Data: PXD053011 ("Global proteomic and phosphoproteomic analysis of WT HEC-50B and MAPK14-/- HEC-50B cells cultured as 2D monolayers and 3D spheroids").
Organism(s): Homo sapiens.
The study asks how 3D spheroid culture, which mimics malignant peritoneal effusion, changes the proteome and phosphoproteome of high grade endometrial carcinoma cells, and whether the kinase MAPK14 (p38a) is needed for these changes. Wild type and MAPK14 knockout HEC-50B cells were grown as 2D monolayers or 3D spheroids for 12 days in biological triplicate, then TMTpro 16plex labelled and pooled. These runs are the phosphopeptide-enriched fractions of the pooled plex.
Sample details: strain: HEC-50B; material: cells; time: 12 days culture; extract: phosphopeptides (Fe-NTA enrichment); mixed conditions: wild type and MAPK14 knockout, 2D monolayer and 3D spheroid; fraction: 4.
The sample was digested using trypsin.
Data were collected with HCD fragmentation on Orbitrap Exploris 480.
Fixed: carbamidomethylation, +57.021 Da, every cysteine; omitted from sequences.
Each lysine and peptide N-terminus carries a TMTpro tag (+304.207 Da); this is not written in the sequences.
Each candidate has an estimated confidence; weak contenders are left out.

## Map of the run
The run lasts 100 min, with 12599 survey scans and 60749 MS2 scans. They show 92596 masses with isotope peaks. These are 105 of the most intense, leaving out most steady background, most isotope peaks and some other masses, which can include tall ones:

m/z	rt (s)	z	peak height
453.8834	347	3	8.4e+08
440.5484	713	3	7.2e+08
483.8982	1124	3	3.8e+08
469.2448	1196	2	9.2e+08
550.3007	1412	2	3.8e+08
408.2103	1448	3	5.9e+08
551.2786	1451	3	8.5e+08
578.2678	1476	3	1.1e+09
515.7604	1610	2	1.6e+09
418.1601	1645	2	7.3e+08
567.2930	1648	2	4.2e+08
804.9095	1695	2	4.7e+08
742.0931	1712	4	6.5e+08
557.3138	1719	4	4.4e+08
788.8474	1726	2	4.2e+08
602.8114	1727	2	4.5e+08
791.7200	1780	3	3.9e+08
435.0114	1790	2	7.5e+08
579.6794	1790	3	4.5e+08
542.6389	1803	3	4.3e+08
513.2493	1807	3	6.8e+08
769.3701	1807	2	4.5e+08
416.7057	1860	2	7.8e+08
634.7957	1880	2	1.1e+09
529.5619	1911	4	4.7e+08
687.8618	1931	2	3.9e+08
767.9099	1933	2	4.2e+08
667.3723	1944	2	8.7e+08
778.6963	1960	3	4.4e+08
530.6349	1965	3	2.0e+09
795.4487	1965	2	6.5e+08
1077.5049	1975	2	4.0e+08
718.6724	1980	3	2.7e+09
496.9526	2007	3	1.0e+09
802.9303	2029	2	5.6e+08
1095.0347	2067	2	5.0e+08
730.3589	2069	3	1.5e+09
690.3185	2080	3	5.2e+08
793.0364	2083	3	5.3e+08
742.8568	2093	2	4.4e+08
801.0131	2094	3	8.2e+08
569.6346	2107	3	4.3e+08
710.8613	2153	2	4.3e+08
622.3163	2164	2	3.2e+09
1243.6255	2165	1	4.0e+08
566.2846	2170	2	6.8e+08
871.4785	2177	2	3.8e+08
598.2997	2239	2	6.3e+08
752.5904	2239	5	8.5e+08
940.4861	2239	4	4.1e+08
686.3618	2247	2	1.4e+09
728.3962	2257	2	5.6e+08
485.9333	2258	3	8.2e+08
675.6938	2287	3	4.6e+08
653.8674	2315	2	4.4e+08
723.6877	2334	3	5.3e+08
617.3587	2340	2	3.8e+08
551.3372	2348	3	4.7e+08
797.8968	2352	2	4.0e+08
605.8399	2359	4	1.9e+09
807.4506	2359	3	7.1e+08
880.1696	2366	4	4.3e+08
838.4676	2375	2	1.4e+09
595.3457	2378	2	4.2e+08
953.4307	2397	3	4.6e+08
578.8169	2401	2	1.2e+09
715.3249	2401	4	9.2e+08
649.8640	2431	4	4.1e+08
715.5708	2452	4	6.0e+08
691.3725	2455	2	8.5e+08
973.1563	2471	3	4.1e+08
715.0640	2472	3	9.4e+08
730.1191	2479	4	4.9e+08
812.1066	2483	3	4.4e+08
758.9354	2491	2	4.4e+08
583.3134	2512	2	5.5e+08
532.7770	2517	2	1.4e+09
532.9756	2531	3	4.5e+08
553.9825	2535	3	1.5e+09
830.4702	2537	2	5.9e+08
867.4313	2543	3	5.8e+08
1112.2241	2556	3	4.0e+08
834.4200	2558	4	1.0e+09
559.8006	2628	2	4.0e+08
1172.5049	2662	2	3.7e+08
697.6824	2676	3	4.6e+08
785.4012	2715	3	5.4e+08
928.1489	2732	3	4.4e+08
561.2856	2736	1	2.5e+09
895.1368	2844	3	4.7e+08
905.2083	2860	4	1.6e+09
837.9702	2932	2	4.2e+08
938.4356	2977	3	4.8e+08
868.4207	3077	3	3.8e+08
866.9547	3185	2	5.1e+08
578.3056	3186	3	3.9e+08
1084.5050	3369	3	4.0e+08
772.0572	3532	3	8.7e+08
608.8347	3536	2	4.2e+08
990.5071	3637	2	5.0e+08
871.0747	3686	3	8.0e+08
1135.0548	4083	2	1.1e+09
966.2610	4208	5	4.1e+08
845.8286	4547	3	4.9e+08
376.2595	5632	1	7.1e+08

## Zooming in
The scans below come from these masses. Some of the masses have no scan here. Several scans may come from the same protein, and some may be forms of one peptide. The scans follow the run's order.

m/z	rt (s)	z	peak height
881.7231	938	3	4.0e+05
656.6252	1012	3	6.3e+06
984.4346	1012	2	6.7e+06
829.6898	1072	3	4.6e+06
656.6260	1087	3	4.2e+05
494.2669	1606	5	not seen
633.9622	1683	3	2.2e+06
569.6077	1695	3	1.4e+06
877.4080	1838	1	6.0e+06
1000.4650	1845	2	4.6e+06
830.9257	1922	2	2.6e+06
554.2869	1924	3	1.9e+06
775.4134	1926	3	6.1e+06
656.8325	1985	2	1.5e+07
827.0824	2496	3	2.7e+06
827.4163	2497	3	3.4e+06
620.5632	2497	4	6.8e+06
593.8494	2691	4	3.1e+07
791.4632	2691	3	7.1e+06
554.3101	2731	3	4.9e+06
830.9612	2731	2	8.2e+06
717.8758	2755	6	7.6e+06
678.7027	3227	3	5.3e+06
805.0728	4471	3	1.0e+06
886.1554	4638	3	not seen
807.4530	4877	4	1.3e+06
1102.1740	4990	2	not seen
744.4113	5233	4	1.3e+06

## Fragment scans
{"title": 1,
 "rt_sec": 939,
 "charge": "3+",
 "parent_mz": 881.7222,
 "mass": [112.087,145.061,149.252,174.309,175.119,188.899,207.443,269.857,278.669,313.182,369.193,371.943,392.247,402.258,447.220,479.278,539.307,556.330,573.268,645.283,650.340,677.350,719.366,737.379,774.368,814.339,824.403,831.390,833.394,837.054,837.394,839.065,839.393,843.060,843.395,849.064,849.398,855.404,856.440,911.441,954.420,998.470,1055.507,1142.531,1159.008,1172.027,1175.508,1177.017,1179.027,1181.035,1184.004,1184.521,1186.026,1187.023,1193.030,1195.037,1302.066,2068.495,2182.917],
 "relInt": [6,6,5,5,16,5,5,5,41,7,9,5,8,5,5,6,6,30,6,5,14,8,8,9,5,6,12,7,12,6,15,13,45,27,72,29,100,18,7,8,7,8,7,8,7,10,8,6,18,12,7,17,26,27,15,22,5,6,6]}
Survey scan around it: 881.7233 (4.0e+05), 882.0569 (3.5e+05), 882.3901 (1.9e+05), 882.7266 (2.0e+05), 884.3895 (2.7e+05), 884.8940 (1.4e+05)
Peak identities:
175.12  y1
402.26  y3
556.33  y5
278.67  y5++
954.42  y9
392.25  b1
479.28  b2
650.34  b4
737.38  b5
824.40  b6
911.44  b7
998.47  b8
1055.51  b9
1142.53  b10
539.31  y5-NH3
313.18  y6-H3PO4++
856.44  y9-H3PO4
774.37  y18-H3PO4++
814.34  y18-H2O++
719.37  b5-H2O
1186.03  b25-H3PO4++
849.06  p-H3PO4+++
112.09  imm(R-NH3)
Peptide call: SSGNSSSSGSGSGSTSAGSSS[+79.9663]PGARR [0.95]
Protein: Aspartyl/asparaginyl beta-hydroxylase (ASPH, Q12797)

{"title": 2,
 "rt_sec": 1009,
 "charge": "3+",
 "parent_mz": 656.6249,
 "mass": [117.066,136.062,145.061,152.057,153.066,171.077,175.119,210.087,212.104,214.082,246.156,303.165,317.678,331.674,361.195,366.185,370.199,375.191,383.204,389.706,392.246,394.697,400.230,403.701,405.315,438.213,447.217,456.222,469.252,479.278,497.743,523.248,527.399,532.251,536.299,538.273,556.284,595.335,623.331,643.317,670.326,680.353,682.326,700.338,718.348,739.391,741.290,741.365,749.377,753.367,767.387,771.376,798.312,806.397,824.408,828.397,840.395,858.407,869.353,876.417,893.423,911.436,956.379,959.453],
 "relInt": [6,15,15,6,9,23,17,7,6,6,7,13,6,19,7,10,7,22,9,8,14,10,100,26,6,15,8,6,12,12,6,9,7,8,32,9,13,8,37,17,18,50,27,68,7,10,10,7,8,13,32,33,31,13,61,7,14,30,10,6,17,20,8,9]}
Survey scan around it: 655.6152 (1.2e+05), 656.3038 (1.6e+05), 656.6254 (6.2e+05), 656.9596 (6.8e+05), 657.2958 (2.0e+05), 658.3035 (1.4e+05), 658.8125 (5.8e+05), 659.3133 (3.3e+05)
Compared with scan 1, the neutral mass is about 675.29 Da lighter. Recurring here: scan 1's b1, b2 and y1.
Peak identities:
175.12  y1
246.16  y2
400.23  y4
741.29  y7
798.31  y8
869.35  y9
956.38  y10
392.25  b1
479.28  b2
536.30  b3
623.33  b4
680.35  b5
767.39  b6
824.41  b7
911.44  b8
383.20  y4-NH3
469.25  y5-H3PO4
556.28  y6-H3PO4
643.32  y7-H3PO4
700.34  y8-H3PO4
771.38  y9-H3PO4
858.41  y10-H3PO4
959.45  y11-H3PO4
749.38  b6-H2O
806.40  b7-H2O
893.42  b8-H2O
595.34  a4
739.39  a6
117.07  int. SG-CO
145.06  int. SG
Peptide call: SSGSGSGSTSAGSSS[+79.9663]PGAR [0.98]
Protein: Aspartyl/asparaginyl beta-hydroxylase (ASPH, Q12797)

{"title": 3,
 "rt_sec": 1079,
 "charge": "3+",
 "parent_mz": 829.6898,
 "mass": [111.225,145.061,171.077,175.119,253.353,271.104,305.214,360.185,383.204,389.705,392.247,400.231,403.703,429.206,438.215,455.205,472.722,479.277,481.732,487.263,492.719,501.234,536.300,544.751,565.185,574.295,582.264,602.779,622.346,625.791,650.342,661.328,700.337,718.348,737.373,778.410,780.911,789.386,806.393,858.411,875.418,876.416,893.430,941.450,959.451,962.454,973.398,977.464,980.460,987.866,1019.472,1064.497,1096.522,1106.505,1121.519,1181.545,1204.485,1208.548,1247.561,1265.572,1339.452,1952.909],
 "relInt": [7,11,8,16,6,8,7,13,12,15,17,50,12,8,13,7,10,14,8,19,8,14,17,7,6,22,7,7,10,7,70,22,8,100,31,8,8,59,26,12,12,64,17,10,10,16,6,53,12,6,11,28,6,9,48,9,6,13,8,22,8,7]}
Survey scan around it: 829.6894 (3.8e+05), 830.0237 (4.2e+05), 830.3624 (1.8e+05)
Compared with scan 1, this peptide measures about 156.10 Da lighter. Recurring here: scan 1's b1, b2, b4, b5 and y1. Moved by the same mass: scan 1's y5 to 400.23 (y4 here).
Peak identities:
175.12  y1
400.23  y4
487.26  y5
574.30  y6
661.33  y7
718.35  y8
789.39  y9
876.42  y10
977.46  y11
1064.50  y12
1121.52  y13
1208.55  y14
1265.57  y15
392.25  b1
479.28  b2
536.30  b3
650.34  b4
737.37  b5
383.20  y4-NH3
700.34  y8-H2O
858.41  y10-H2O
959.45  y11-H2O
1247.56  y15-H2O
806.39  b6-H3PO4
893.43  b7-H3PO4
973.40  b7-H2O
980.46  b8-H3PO4
1204.49  b10-H2O
1181.55  b11-H3PO4
622.35  a4
145.06  int. SG
305.21  intact tag
Peptide call: SSGNSS[+79.9663]SSGSGSGSTSAGSSSPGAR [0.70]; or SSGNS[+79.9663]SSSGSGSGSTSAGSSSPGAR [0.20]; or SSGNSSS[+79.9663]SGSGSGSTSAGSSSPGAR [0.05]
Protein: Aspartyl/asparaginyl beta-hydroxylase (ASPH, Q12797)

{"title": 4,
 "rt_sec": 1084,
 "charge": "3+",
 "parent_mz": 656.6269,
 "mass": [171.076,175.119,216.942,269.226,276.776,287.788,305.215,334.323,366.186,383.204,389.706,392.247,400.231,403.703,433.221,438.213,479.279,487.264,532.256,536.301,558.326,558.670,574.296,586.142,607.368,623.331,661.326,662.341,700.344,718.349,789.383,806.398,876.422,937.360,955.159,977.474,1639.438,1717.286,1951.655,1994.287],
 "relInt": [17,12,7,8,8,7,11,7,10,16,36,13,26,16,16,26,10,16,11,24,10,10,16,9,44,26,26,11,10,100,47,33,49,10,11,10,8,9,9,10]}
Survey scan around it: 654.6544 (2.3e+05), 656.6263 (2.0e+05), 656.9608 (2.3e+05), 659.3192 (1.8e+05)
Same precursor as scan 2. A modification may sit on another residue here, which would move the fragments between the two sites. The peaks in common include scan 2's b1, b2, b3, b4, y1 and y4.
Peak identities:
175.12  y1
400.23  y4
487.26  y5
574.30  y6
661.33  y7
718.35  y8
789.38  y9
876.42  y10
977.47  y11
392.25  b1
479.28  b2
536.30  b3
623.33  b4
383.20  y4-NH3
700.34  y8-H2O
662.34  b5-H2O
806.40  b7-H3PO4
305.22  intact tag
Peptide call: SSGSGS[+79.9663]GSTSAGSSSPGAR [0.95]
Protein: Aspartyl/asparaginyl beta-hydroxylase (ASPH, Q12797)

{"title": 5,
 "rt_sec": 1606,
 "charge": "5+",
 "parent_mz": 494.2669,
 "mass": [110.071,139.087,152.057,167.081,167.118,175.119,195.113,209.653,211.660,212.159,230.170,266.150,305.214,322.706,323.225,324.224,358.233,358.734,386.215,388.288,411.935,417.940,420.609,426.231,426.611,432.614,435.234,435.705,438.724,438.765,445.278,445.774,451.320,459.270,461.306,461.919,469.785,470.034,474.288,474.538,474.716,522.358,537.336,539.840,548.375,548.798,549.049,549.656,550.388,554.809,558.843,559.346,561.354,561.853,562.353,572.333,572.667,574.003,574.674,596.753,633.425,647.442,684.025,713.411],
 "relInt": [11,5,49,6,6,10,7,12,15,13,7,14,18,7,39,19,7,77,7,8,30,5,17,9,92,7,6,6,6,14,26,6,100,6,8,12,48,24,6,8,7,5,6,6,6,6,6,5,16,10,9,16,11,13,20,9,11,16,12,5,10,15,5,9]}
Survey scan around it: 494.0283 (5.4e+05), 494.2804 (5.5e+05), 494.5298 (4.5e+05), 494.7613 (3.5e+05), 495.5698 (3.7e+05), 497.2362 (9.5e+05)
Peak identities: nothing assigned
Peptide call: unknown

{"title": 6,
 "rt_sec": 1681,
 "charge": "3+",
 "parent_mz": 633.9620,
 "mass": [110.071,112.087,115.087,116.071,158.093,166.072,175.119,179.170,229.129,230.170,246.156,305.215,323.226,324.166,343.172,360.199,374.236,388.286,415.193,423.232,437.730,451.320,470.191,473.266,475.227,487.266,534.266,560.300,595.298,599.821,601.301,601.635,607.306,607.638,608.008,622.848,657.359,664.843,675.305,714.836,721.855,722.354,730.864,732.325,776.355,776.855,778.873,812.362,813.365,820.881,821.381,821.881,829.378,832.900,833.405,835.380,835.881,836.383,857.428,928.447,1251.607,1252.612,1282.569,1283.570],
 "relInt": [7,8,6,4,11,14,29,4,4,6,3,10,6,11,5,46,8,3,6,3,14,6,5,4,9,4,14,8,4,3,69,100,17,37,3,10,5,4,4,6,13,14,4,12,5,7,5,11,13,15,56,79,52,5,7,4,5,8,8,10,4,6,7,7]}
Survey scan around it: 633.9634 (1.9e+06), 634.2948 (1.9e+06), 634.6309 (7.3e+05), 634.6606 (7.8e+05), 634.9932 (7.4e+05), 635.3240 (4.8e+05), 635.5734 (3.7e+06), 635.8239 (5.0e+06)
Peak identities:
175.12  y1
246.16  y2
360.20  y3
475.23  y4
675.31  y6
732.33  y7
829.38  y8
415.19  y8++
928.45  y9
714.84  y13++
158.09  y1-NH3
229.13  y2-NH3
343.17  y3-NH3
1251.61  y12-NH3
534.27  b2-H3PO4
437.73  b5-H3PO4++
487.27  b6-H3PO4++
599.82  b9-H3PO4++
721.86  b11-H3PO4++
778.87  b12-H3PO4++
601.30  p-H3PO4+++
470.19  int. PGAED
112.09  imm(R-NH3)
305.22  intact tag
601.64  p-H3PO4+++ iso1
722.35  b11-H3PO4++ iso1
Peptide call: S[+79.9663]CPSRVPGAEDNAR [0.99]
Protein: Tumor necrosis factor receptor superfamily member 10D (TNFRSF10D, Q9UBN6)

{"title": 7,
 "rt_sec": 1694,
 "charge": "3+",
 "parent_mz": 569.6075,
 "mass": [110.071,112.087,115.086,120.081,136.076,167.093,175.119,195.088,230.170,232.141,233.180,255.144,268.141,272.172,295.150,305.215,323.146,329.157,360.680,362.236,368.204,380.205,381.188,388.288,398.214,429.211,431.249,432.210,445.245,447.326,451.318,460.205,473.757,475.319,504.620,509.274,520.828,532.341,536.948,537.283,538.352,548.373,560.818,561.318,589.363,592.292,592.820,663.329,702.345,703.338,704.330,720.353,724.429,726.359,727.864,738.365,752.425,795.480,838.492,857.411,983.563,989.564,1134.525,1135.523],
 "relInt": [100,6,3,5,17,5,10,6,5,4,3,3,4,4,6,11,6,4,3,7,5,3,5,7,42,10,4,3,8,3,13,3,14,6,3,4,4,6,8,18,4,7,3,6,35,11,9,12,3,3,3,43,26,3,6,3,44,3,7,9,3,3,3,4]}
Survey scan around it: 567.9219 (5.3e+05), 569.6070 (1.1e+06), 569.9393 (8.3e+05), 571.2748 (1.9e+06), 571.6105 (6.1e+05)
Peak identities:
175.12  y1
232.14  y2
362.24  b1
475.32  b2
532.34  b3
589.36  b4
752.43  b5
445.25  b6++
473.76  b7++
509.27  b8++
398.21  y4-H3PO4
268.14  y5-H3PO4++
592.29  y6-H3PO4
663.33  y7-H3PO4
720.35  y8-H3PO4
360.68  y8-H3PO4++
857.41  y9-H3PO4
429.21  y9-H3PO4++
1134.53  y12-H3PO4
447.33  a2
724.43  a5
536.95  p-H3PO4+++
167.09  int. HG-CO
195.09  int. HG
323.15  int. HGAG
110.07  imm(H)
112.09  imm(R-NH3)
136.08  imm(Y)
305.22  intact tag
Peptide call: GLGGYHGAGHPS[+79.9663]GR [0.99]
Protein: Polycystin-2 (PKD2, Q13563)

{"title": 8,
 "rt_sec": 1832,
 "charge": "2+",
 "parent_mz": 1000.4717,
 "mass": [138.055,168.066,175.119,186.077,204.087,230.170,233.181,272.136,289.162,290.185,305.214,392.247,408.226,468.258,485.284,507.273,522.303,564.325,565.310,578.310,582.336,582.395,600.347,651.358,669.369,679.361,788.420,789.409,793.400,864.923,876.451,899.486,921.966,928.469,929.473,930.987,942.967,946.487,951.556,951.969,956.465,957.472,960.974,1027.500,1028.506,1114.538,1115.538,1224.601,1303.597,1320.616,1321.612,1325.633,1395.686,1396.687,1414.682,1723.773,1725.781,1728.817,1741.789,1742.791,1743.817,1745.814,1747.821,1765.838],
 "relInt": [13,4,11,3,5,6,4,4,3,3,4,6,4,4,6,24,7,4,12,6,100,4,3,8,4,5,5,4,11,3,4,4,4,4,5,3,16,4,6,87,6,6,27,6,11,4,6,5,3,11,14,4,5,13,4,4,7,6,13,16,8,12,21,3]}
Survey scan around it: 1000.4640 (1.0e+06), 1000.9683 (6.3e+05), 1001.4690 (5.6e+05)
Peak identities:
175.12  y1
289.16  y2
485.28  y4
582.34  y5
392.25  b1
507.27  b2
578.31  b3
679.36  b4
793.40  b5
956.47  b6
1027.50  b7
1114.54  b8
272.14  y2-NH3
468.26  y4-NH3
565.31  y5-NH3
651.36  y6-H3PO4
788.42  y7-H3PO4
946.49  y9-H3PO4
1395.69  y13-H3PO4
1320.62  b10-H3PO4
928.47  a6
408.23  int. PPVN
305.21  intact tag
929.47  a6 iso1
957.47  b6 iso1
1321.61  b10-H3PO4 iso1
Peptide call: SDATNYASHS[+79.9663]PPVNR [0.90]
Protein: AMSH-like protease (STAMBPL1, Q96FJ0)

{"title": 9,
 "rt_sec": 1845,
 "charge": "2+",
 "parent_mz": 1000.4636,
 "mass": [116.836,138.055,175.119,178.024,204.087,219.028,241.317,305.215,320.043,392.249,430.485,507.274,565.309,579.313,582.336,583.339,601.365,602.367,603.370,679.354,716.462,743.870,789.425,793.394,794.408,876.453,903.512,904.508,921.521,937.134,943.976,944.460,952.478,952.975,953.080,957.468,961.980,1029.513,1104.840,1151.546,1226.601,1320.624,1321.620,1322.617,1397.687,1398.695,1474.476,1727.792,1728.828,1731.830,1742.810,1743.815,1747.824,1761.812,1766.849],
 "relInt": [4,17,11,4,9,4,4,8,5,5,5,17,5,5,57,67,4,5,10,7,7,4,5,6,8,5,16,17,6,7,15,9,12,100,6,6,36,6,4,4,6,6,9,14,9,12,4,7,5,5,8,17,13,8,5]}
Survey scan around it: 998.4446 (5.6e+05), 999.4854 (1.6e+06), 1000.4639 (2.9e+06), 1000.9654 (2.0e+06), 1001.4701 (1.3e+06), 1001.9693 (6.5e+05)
The same precursor as scan 8 and at about the same time. The peaks in common include that scan's b1, b2, b4, b5, y1 and y5.
Peak identities:
175.12  y1
582.34  y5
392.25  b1
507.27  b2
679.35  b4
793.39  b5
565.31  y5-NH3
1320.62  b10-H3PO4
305.22  intact tag
1321.62  b10-H3PO4 iso1
1322.62  b10-H3PO4 iso2
Peptide call: SDATNYASHS[+79.9663]PPVNR [0.60]; or SDATNYAS[+79.9663]HSPPVNR [0.20]; or SDATNY[+79.9663]ASHSPPVNR [0.05]
Protein: AMSH-like protease (STAMBPL1, Q96FJ0)

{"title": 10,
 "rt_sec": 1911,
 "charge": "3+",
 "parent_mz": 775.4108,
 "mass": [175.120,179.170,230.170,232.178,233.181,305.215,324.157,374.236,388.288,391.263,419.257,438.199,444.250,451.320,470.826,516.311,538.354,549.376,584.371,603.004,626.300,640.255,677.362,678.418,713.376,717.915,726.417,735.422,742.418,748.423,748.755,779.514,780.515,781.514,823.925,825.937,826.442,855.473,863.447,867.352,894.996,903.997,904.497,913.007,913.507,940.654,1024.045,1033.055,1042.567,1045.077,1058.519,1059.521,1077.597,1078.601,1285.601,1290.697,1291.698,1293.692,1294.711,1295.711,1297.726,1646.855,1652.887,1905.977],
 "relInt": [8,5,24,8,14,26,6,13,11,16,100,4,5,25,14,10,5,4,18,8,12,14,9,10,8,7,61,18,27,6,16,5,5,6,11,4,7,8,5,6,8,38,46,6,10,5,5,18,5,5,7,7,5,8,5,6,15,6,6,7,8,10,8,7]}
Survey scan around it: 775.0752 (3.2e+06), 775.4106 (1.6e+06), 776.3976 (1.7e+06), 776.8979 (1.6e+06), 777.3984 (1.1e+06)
Peak identities:
451.32  y1
940.65  y3
470.83  y3++
419.26  b1
516.31  b2
742.42  b4
1058.52  b7
584.37  y6-H3PO4++
855.47  y11-H3PO4++
904.00  y12-H3PO4++
1285.60  b10-H3PO4
391.26  a1
324.16  int. PPE
438.20  int. PPEN
640.26  int. PPENSD
305.22  intact tag
904.50  y12-H3PO4++ iso1
1059.52  b7 iso1
Peptide call: NPPENSDS[+79.9663]GTGKK with an M+1 precursor [0.45]; or NPPENSDSGT[+79.9663]GKK with an M+1 precursor [0.25]
Protein: Eukaryotic translation initiation factor 5 (EIF5, P55010), if the peptide is right

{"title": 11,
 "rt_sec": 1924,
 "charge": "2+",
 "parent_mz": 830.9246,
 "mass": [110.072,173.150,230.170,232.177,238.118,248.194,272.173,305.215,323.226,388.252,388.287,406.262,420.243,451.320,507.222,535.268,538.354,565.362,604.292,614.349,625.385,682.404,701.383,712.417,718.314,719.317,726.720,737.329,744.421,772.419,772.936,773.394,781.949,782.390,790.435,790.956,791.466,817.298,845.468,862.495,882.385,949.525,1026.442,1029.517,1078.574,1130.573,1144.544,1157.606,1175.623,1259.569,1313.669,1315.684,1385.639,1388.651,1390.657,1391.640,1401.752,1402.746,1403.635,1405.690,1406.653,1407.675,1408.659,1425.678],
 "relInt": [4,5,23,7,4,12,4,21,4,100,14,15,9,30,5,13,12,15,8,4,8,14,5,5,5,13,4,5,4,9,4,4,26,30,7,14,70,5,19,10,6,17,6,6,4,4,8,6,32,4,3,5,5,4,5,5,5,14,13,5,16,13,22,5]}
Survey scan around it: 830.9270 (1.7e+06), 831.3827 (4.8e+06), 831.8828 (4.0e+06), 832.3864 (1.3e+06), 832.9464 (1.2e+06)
Peak identities:
451.32  y1
565.36  y2
791.47  y4
862.50  y5
949.53  y6
1078.57  y7
1175.62  y8
845.47  y5-NH3
1157.61  y8-H2O
614.35  b3-H3PO4
701.38  b4-H3PO4
772.42  b5-H3PO4
781.95  p-H3PO4++
305.22  intact tag
Peptide call: T[+79.9663]PESAPENK [0.99]
Protein: Msx2-interacting protein (SPEN, Q96T58)

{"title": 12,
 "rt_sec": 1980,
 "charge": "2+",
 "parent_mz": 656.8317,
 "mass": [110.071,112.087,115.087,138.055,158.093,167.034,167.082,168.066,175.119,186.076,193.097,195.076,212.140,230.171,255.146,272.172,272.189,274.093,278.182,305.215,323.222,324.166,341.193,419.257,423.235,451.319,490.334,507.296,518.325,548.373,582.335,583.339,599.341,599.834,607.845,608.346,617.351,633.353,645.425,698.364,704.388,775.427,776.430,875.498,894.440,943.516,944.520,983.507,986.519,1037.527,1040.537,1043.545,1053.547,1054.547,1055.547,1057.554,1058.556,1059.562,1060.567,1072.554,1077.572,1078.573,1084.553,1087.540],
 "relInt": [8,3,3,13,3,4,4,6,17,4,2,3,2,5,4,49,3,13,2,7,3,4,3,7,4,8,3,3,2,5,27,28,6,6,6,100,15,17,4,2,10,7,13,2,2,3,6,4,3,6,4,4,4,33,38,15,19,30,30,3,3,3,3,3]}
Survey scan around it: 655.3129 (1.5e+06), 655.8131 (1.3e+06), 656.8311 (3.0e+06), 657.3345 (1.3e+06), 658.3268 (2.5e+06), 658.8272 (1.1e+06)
Peak identities:
175.12  y1
272.17  y2
419.26  b1
518.33  b2
633.35  b3
704.39  b4
775.43  b5
158.09  y1-NH3
255.15  y2-NH3
341.19  y3-H3PO4
582.34  y6-H3PO4
943.52  b7-H3PO4
490.33  a2
607.85  p-H3PO4++
112.09  imm(R-NH3)
305.22  intact tag
Peptide call: NVDAAVS[+79.9663]PR [0.99]
Protein: Msx2-interacting protein (SPEN, Q96T58)

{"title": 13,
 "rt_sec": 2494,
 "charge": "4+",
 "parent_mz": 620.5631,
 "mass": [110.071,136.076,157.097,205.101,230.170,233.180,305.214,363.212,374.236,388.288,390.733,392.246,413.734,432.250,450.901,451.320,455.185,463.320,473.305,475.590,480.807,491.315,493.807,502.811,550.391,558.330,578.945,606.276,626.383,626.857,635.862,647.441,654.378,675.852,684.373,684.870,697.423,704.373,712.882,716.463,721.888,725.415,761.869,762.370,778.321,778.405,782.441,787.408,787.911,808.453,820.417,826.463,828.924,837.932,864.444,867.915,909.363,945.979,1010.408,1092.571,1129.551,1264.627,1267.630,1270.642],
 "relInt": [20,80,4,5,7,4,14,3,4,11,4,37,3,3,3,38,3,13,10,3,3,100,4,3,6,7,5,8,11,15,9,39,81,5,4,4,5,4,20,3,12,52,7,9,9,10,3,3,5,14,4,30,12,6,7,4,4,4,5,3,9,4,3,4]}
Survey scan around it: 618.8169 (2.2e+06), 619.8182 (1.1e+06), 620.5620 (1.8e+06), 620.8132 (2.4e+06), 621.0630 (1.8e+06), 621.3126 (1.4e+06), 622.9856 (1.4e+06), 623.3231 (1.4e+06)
Peak identities:
451.32  y1
550.39  y2
647.44  y3
675.85  y8++
450.90  y8+++
761.87  y10++
392.25  b1
491.32  b2
654.38  b3
725.42  b4
826.46  b5
1129.55  b8
716.46  y4-H3PO4
493.81  y6-H3PO4++
558.33  y7-H3PO4++
626.86  y8-H3PO4++
684.37  y9-H3PO4++
712.88  y10-H3PO4++
778.41  y11-H3PO4++
828.92  y12-H3PO4++
864.44  y13-H3PO4++
945.98  y14-H3PO4++
473.31  b2-H2O
808.45  b5-H2O
867.92  b13-H3PO4++
463.32  a2
626.38  a3
697.42  a4
110.07  imm(H)
136.08  imm(Y)
305.21  intact tag
684.87  y9-H3PO4++ iso1
762.37  y10++ iso1
Peptide call: SVYATMGDHENRS[+79.9663]PVK [0.99]
Protein: Msx2-interacting protein (SPEN, Q96T58)

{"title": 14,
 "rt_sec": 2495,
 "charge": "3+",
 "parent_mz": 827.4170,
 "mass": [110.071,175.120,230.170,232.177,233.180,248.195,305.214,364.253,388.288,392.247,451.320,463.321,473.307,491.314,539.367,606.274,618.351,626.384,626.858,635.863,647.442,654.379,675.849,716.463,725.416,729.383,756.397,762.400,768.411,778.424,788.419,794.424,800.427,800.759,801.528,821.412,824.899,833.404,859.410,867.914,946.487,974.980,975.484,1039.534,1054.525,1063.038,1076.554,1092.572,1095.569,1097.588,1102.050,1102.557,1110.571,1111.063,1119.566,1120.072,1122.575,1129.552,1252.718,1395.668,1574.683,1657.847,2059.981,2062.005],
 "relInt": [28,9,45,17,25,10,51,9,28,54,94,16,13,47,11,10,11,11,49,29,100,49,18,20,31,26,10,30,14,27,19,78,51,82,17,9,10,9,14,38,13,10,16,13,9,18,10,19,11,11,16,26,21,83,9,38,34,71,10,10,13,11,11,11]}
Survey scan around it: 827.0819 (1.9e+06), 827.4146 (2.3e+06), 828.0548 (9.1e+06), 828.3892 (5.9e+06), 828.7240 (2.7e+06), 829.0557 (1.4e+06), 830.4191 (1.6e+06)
Peak identities:
451.32  y1
647.44  y3
675.85  y8++
392.25  b1
491.31  b2
654.38  b3
725.42  b4
1129.55  b8
833.40  b12++
716.46  y4-H3PO4
1252.72  y8-H3PO4
626.86  y8-H3PO4++
473.31  b2-H2O
867.91  b13-H3PO4++
364.25  a1
463.32  a2
626.38  a3
794.42  p-H3PO4+++
821.41  p-NH3+++
110.07  imm(H)
305.21  intact tag
Peptide call: SVYATMGDHENRS[+79.9663]PVK with an M+1 precursor [0.99]
Protein: Msx2-interacting protein (SPEN, Q96T58)

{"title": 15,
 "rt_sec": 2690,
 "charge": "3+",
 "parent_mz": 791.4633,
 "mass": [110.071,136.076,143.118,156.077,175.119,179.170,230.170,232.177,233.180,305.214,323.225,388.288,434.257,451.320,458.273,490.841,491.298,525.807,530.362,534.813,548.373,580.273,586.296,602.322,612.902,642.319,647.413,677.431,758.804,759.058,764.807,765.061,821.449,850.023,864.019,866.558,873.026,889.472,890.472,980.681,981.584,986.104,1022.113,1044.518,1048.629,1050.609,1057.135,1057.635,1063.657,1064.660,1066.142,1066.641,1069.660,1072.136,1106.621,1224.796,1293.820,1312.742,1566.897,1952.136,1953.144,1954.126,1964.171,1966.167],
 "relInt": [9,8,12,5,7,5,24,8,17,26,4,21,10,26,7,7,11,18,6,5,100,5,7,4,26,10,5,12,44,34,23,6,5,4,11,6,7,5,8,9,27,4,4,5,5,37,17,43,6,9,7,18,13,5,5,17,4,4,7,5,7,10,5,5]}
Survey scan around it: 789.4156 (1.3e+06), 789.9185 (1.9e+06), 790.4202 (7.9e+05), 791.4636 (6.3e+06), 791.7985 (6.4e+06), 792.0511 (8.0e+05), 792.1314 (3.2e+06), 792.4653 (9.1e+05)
Peak identities:
451.32  y1
548.37  y2
980.68  y3
490.84  y3++
1224.80  y5
612.90  y5++
434.26  b1
866.56  b2
981.58  b3
491.30  b3++
530.36  y2-H2O
1293.82  y6-H3PO4
647.41  y6-H3PO4++
1050.61  b4-H3PO4
525.81  b4-H3PO4++
864.02  b7-H3PO4++
758.80  p-H3PO4+++
677.43  int. PFK
305.21  intact tag
Peptide call: EKDS[+79.9663]PFKPK [0.99]
Protein: Retinoblastoma-binding protein 5 (RBBP5, Q15291)

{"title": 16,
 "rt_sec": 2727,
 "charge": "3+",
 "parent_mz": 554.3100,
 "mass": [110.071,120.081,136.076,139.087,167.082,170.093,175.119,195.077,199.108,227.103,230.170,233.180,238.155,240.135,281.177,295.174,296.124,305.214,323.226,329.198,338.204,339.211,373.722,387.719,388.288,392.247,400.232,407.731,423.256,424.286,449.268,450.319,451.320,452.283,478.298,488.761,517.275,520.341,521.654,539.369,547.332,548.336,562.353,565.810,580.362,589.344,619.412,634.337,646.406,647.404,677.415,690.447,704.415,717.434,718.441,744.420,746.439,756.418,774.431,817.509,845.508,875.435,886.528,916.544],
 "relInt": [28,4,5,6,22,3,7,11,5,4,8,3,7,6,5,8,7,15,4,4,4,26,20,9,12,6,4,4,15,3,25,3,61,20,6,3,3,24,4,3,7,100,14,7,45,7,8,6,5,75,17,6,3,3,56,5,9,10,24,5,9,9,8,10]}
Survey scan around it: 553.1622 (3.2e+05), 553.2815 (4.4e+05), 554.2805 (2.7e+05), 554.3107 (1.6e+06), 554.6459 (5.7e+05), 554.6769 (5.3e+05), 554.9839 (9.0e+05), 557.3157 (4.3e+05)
Peak identities:
451.32  y1
580.36  y2
677.42  y3
339.21  y3++
392.25  b1
449.27  b2
548.34  b3
647.40  b4
718.44  b5
817.51  b6
562.35  y2-H2O
746.44  y4-H3PO4
373.72  y4-H3PO4++
845.51  y5-H3PO4
423.26  y5-H3PO4++
916.54  y6-H3PO4
886.53  b7-H3PO4
520.34  a3
619.41  a4
690.45  a5
521.65  p-H3PO4+++
199.11  int. PE-CO
227.10  int. PE
305.21  intact tag
Peptide call: SGVVAVS[+79.9663]PEK [0.99]
Protein: Msx2-interacting protein (SPEN, Q96T58)

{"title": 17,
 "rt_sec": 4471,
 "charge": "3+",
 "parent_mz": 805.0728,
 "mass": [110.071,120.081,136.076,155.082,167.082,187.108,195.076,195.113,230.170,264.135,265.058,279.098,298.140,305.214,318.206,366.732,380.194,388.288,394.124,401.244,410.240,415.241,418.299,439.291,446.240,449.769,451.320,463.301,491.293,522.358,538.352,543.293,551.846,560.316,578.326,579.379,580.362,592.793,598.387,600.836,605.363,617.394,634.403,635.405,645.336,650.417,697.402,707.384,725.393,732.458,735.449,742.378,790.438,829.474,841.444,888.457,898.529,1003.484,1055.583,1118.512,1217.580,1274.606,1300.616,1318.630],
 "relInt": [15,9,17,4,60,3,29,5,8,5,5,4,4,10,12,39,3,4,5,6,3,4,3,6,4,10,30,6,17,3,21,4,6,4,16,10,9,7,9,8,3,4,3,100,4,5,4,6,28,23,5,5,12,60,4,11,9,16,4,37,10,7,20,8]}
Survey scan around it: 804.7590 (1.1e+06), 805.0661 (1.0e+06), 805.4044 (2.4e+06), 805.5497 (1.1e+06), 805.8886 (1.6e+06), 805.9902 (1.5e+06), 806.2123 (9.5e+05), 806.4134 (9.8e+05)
Peak identities:
451.32  y1
538.35  y2
635.41  y3
318.21  y3++
732.46  y4
366.73  y4++
491.29  b1
578.33  b2
725.39  b3
888.46  b4
1003.48  b5
1118.51  b6
1217.58  b7
1318.63  b8
617.39  y3-H2O
401.24  y5-H3PO4++
898.53  y6-H3PO4
449.77  y6-H3PO4++
560.32  b2-H2O
707.38  b3-H2O
1300.62  b8-H2O
463.30  a1
697.40  a3
195.11  int. PP
265.06  int. PS[+79.9663]
279.10  int. YD
394.12  int. YDD
120.08  imm(F)
136.08  imm(Y)
305.21  intact tag
Peptide call: WSFYDDVTVPS[+79.9663]PPSK [0.99]
Protein: RNA N(6)-adenosine-methyltransferase METTL16 (METTL16, Q86W50)

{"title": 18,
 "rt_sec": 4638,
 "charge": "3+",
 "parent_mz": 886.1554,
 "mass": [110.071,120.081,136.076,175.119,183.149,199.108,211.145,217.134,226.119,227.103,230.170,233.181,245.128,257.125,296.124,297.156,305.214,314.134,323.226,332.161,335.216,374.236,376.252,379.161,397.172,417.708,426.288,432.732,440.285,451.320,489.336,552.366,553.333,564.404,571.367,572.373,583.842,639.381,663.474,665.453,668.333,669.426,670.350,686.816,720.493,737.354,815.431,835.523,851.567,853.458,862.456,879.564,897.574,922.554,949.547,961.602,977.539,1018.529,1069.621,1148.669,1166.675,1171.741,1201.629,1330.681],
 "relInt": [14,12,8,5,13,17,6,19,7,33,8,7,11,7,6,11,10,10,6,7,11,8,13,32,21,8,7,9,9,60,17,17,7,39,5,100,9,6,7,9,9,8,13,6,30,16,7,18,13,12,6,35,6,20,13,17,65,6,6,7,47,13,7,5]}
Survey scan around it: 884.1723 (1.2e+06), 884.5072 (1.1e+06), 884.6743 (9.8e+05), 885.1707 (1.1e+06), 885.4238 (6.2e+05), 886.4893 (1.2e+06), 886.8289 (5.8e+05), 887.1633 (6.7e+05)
Peak identities:
451.32  y1
552.37  y2
665.45  y3
961.60  y6
1171.74  y8
668.33  b3
737.35  b4-H3PO4
1018.53  b7-H3PO4
305.21  intact tag
Peptide call: S[+79.9663]PVS[+79.9663]PLAAQGIPLPAQLTK [0.90]
Protein: BTB/POZ domain-containing protein KCTD15 (KCTD15, Q96SI1)
Likely co-fragmented peptide: AIT[+79.9663]PPLPESTVPFSNGVLK/3 at m/z 885.83, with b2 489.34, y2 564.40, y3 663.47, b3 670.35, y4 720.49, b6 977.54

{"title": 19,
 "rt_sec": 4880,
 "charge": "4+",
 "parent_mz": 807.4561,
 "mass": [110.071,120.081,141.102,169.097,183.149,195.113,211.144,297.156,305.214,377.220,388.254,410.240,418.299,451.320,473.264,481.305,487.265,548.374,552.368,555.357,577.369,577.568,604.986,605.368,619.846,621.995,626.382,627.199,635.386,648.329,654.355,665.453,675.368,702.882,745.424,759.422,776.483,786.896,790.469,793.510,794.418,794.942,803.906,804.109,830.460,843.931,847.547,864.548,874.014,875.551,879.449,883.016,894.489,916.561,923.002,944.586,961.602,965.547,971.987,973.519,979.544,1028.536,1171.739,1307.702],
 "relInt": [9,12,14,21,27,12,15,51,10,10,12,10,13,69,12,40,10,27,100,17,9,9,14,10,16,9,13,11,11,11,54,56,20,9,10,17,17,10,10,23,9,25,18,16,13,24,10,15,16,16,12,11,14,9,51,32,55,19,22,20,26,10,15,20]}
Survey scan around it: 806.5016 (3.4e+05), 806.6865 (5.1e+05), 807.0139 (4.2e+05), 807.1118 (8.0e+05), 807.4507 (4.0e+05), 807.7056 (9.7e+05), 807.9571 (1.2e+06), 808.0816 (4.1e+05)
Against scan 18, the neutral mass is about 570.35 Da heavier. Shared peaks include scan 18's y1, y2, y3, y6 and y8.
Peak identities:
451.32  y1
552.37  y2
665.45  y3
793.51  y4
864.55  y5
961.60  y6
481.31  y6++
1171.74  y8
418.30  b1
619.85  b8++
843.93  b12++
879.45  b13++
971.99  b15++
1028.54  b16++
776.48  y4-NH3
388.25  y4-H2O++
577.37  y8-H2O++
944.59  b6-H3PO4
1307.70  b9-H3PO4
654.36  b9-H3PO4++
702.88  b10-H3PO4++
759.42  b11-H3PO4++
794.94  b12-H3PO4++
830.46  b13-H3PO4++
894.49  b14-H3PO4++
923.00  b15-H3PO4++
979.54  b16-H3PO4++
141.10  int. PA-CO
169.10  int. PA
183.15  int. PL-CO
211.14  int. PL
297.16  int. PAQ
410.24  int. LPAQ
305.21  intact tag
Peptide call: LSLTRS[+79.9663]PVS[+79.9663]PLAAQGIPLPAQLTK [0.80]; or LS[+79.9663]LTRSPVS[+79.9663]PLAAQGIPLPAQLTK [0.10]; or LSLT[+79.9663]RSPVS[+79.9663]PLAAQGIPLPAQLTK [0.05]
Protein: BTB/POZ domain-containing protein KCTD15 (KCTD15, Q96SI1)

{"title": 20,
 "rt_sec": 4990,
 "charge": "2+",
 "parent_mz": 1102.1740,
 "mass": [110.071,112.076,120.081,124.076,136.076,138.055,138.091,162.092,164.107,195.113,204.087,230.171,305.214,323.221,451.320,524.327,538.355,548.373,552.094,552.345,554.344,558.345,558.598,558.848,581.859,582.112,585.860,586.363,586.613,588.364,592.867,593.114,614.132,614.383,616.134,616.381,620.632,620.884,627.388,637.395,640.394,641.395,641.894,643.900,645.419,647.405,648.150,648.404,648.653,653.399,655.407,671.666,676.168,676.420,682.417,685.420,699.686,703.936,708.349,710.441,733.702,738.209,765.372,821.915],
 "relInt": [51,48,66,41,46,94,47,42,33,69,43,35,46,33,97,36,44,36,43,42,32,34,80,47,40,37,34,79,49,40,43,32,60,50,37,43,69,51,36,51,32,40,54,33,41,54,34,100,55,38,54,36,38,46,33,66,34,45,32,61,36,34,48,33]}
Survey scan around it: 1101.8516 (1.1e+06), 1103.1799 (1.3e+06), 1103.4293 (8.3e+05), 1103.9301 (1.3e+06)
Peak identities: nothing assigned
Peptide call: no confident match

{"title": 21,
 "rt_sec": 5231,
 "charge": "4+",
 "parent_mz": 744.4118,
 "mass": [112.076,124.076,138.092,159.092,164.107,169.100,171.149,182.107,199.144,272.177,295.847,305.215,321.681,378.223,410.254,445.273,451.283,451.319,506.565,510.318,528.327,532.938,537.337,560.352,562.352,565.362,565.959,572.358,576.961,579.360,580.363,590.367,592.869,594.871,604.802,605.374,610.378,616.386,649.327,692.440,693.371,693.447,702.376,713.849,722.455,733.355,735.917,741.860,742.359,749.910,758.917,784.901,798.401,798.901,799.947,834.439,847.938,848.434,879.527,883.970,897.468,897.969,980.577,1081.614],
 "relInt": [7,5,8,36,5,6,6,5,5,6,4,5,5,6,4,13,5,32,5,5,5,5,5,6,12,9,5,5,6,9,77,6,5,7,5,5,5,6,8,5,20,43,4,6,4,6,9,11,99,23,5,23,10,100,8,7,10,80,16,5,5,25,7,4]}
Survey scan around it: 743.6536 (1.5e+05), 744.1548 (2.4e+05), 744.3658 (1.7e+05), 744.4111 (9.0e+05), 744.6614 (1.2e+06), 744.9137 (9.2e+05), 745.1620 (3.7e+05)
Peak identities:
451.32  y1
580.36  y2
693.45  y3
879.53  y4
980.58  y5
1081.61  y6
649.33  b9++
713.85  b10++
742.36  b11++
798.90  b12++
848.43  b13++
897.97  b14++
562.35  y2-H2O
445.27  b2-H3PO4
604.80  b8-H2O++
693.37  b11-H3PO4++
733.36  b11-H2O++
749.91  b12-H3PO4++
171.15  int. VV-CO
199.14  int. VV
159.09  imm(W)
305.22  intact tag
Peptide call: AS[+79.9663]PLRSETAEGIVVVTTWIEK [0.90]
Protein: RNA N(6)-adenosine-methyltransferase METTL16 (METTL16, Q86W50)

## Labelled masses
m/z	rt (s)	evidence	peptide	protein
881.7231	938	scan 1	SSGNSSSSGSGSGSTSAGSSS[+79.9663]PGARR	ASPH
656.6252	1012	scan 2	SSGSGSGSTSAGSSS[+79.9663]PGAR	ASPH
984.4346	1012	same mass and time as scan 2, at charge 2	SSGSGSGSTSAGSSS[+79.9663]PGAR	ASPH
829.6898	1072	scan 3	SSGNSS[+79.9663]SSGSGSGSTSAGSSSPGAR (site uncertain)	ASPH
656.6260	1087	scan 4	SSGSGS[+79.9663]GSTSAGSSSPGAR	ASPH
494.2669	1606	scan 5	unknown	-
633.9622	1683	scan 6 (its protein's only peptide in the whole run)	S[+79.9663]CPSRVPGAEDNAR	TNFRSF10D (rests on one peptide)
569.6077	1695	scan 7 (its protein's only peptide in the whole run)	GLGGYHGAGHPS[+79.9663]GR	PKD2 (rests on one peptide)
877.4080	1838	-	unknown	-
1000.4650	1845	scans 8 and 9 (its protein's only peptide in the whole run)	SDATNYASHS[+79.9663]PPVNR	STAMBPL1 (rests on one peptide)
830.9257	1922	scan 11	T[+79.9663]PESAPENK	SPEN
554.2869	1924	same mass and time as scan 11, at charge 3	T[+79.9663]PESAPENK	SPEN
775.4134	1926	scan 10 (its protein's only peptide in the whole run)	NPPENSDS[+79.9663]GTGKK with an M+1 precursor (only a guess)	EIF5, if the peptide is right (rests on one peptide)
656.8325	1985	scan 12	NVDAAVS[+79.9663]PR	SPEN
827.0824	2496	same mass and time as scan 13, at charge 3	SVYATMGDHENRS[+79.9663]PVK	SPEN
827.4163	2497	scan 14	SVYATMGDHENRS[+79.9663]PVK with an M+1 precursor	SPEN
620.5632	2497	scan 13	SVYATMGDHENRS[+79.9663]PVK	SPEN
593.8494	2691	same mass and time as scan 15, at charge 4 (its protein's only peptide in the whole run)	EKDS[+79.9663]PFKPK	RBBP5 (rests on one peptide)
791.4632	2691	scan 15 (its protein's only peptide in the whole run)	EKDS[+79.9663]PFKPK	RBBP5 (rests on one peptide)
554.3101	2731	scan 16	SGVVAVS[+79.9663]PEK	SPEN
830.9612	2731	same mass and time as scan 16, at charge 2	SGVVAVS[+79.9663]PEK	SPEN
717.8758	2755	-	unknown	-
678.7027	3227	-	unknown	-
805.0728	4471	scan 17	WSFYDDVTVPS[+79.9663]PPSK	METTL16
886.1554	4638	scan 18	S[+79.9663]PVS[+79.9663]PLAAQGIPLPAQLTK	KCTD15
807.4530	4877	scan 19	LSLTRS[+79.9663]PVS[+79.9663]PLAAQGIPLPAQLTK (site uncertain)	KCTD15
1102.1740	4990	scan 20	unknown	-
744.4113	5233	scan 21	AS[+79.9663]PLRSETAEGIVVVTTWIEK	METTL16

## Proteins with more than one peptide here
- Scans 1, 2, 3 and 4: 3 peptides of Aspartyl/asparaginyl beta-hydroxylase (ASPH, Q12797). These scans cover residues 9-34 of its 758 residues.
- Scans 11, 12, 13, 14 and 16: 4 peptides of Msx2-interacting protein (SPEN, Q96T58). These scans cover residues 1619-1627, 1906-1921, 2095-2103 and 2114-2123 of its 3664 residues.
- Scans 17 and 21: 2 peptides of RNA N(6)-adenosine-methyltransferase METTL16 (METTL16, Q86W50). These scans cover residues 287-301 and 328-348 of its 562 residues.
- Scans 18 and 19: 2 peptides of BTB/POZ domain-containing protein KCTD15 (KCTD15, Q96SI1). These scans cover residues 30-53 of its 283 residues.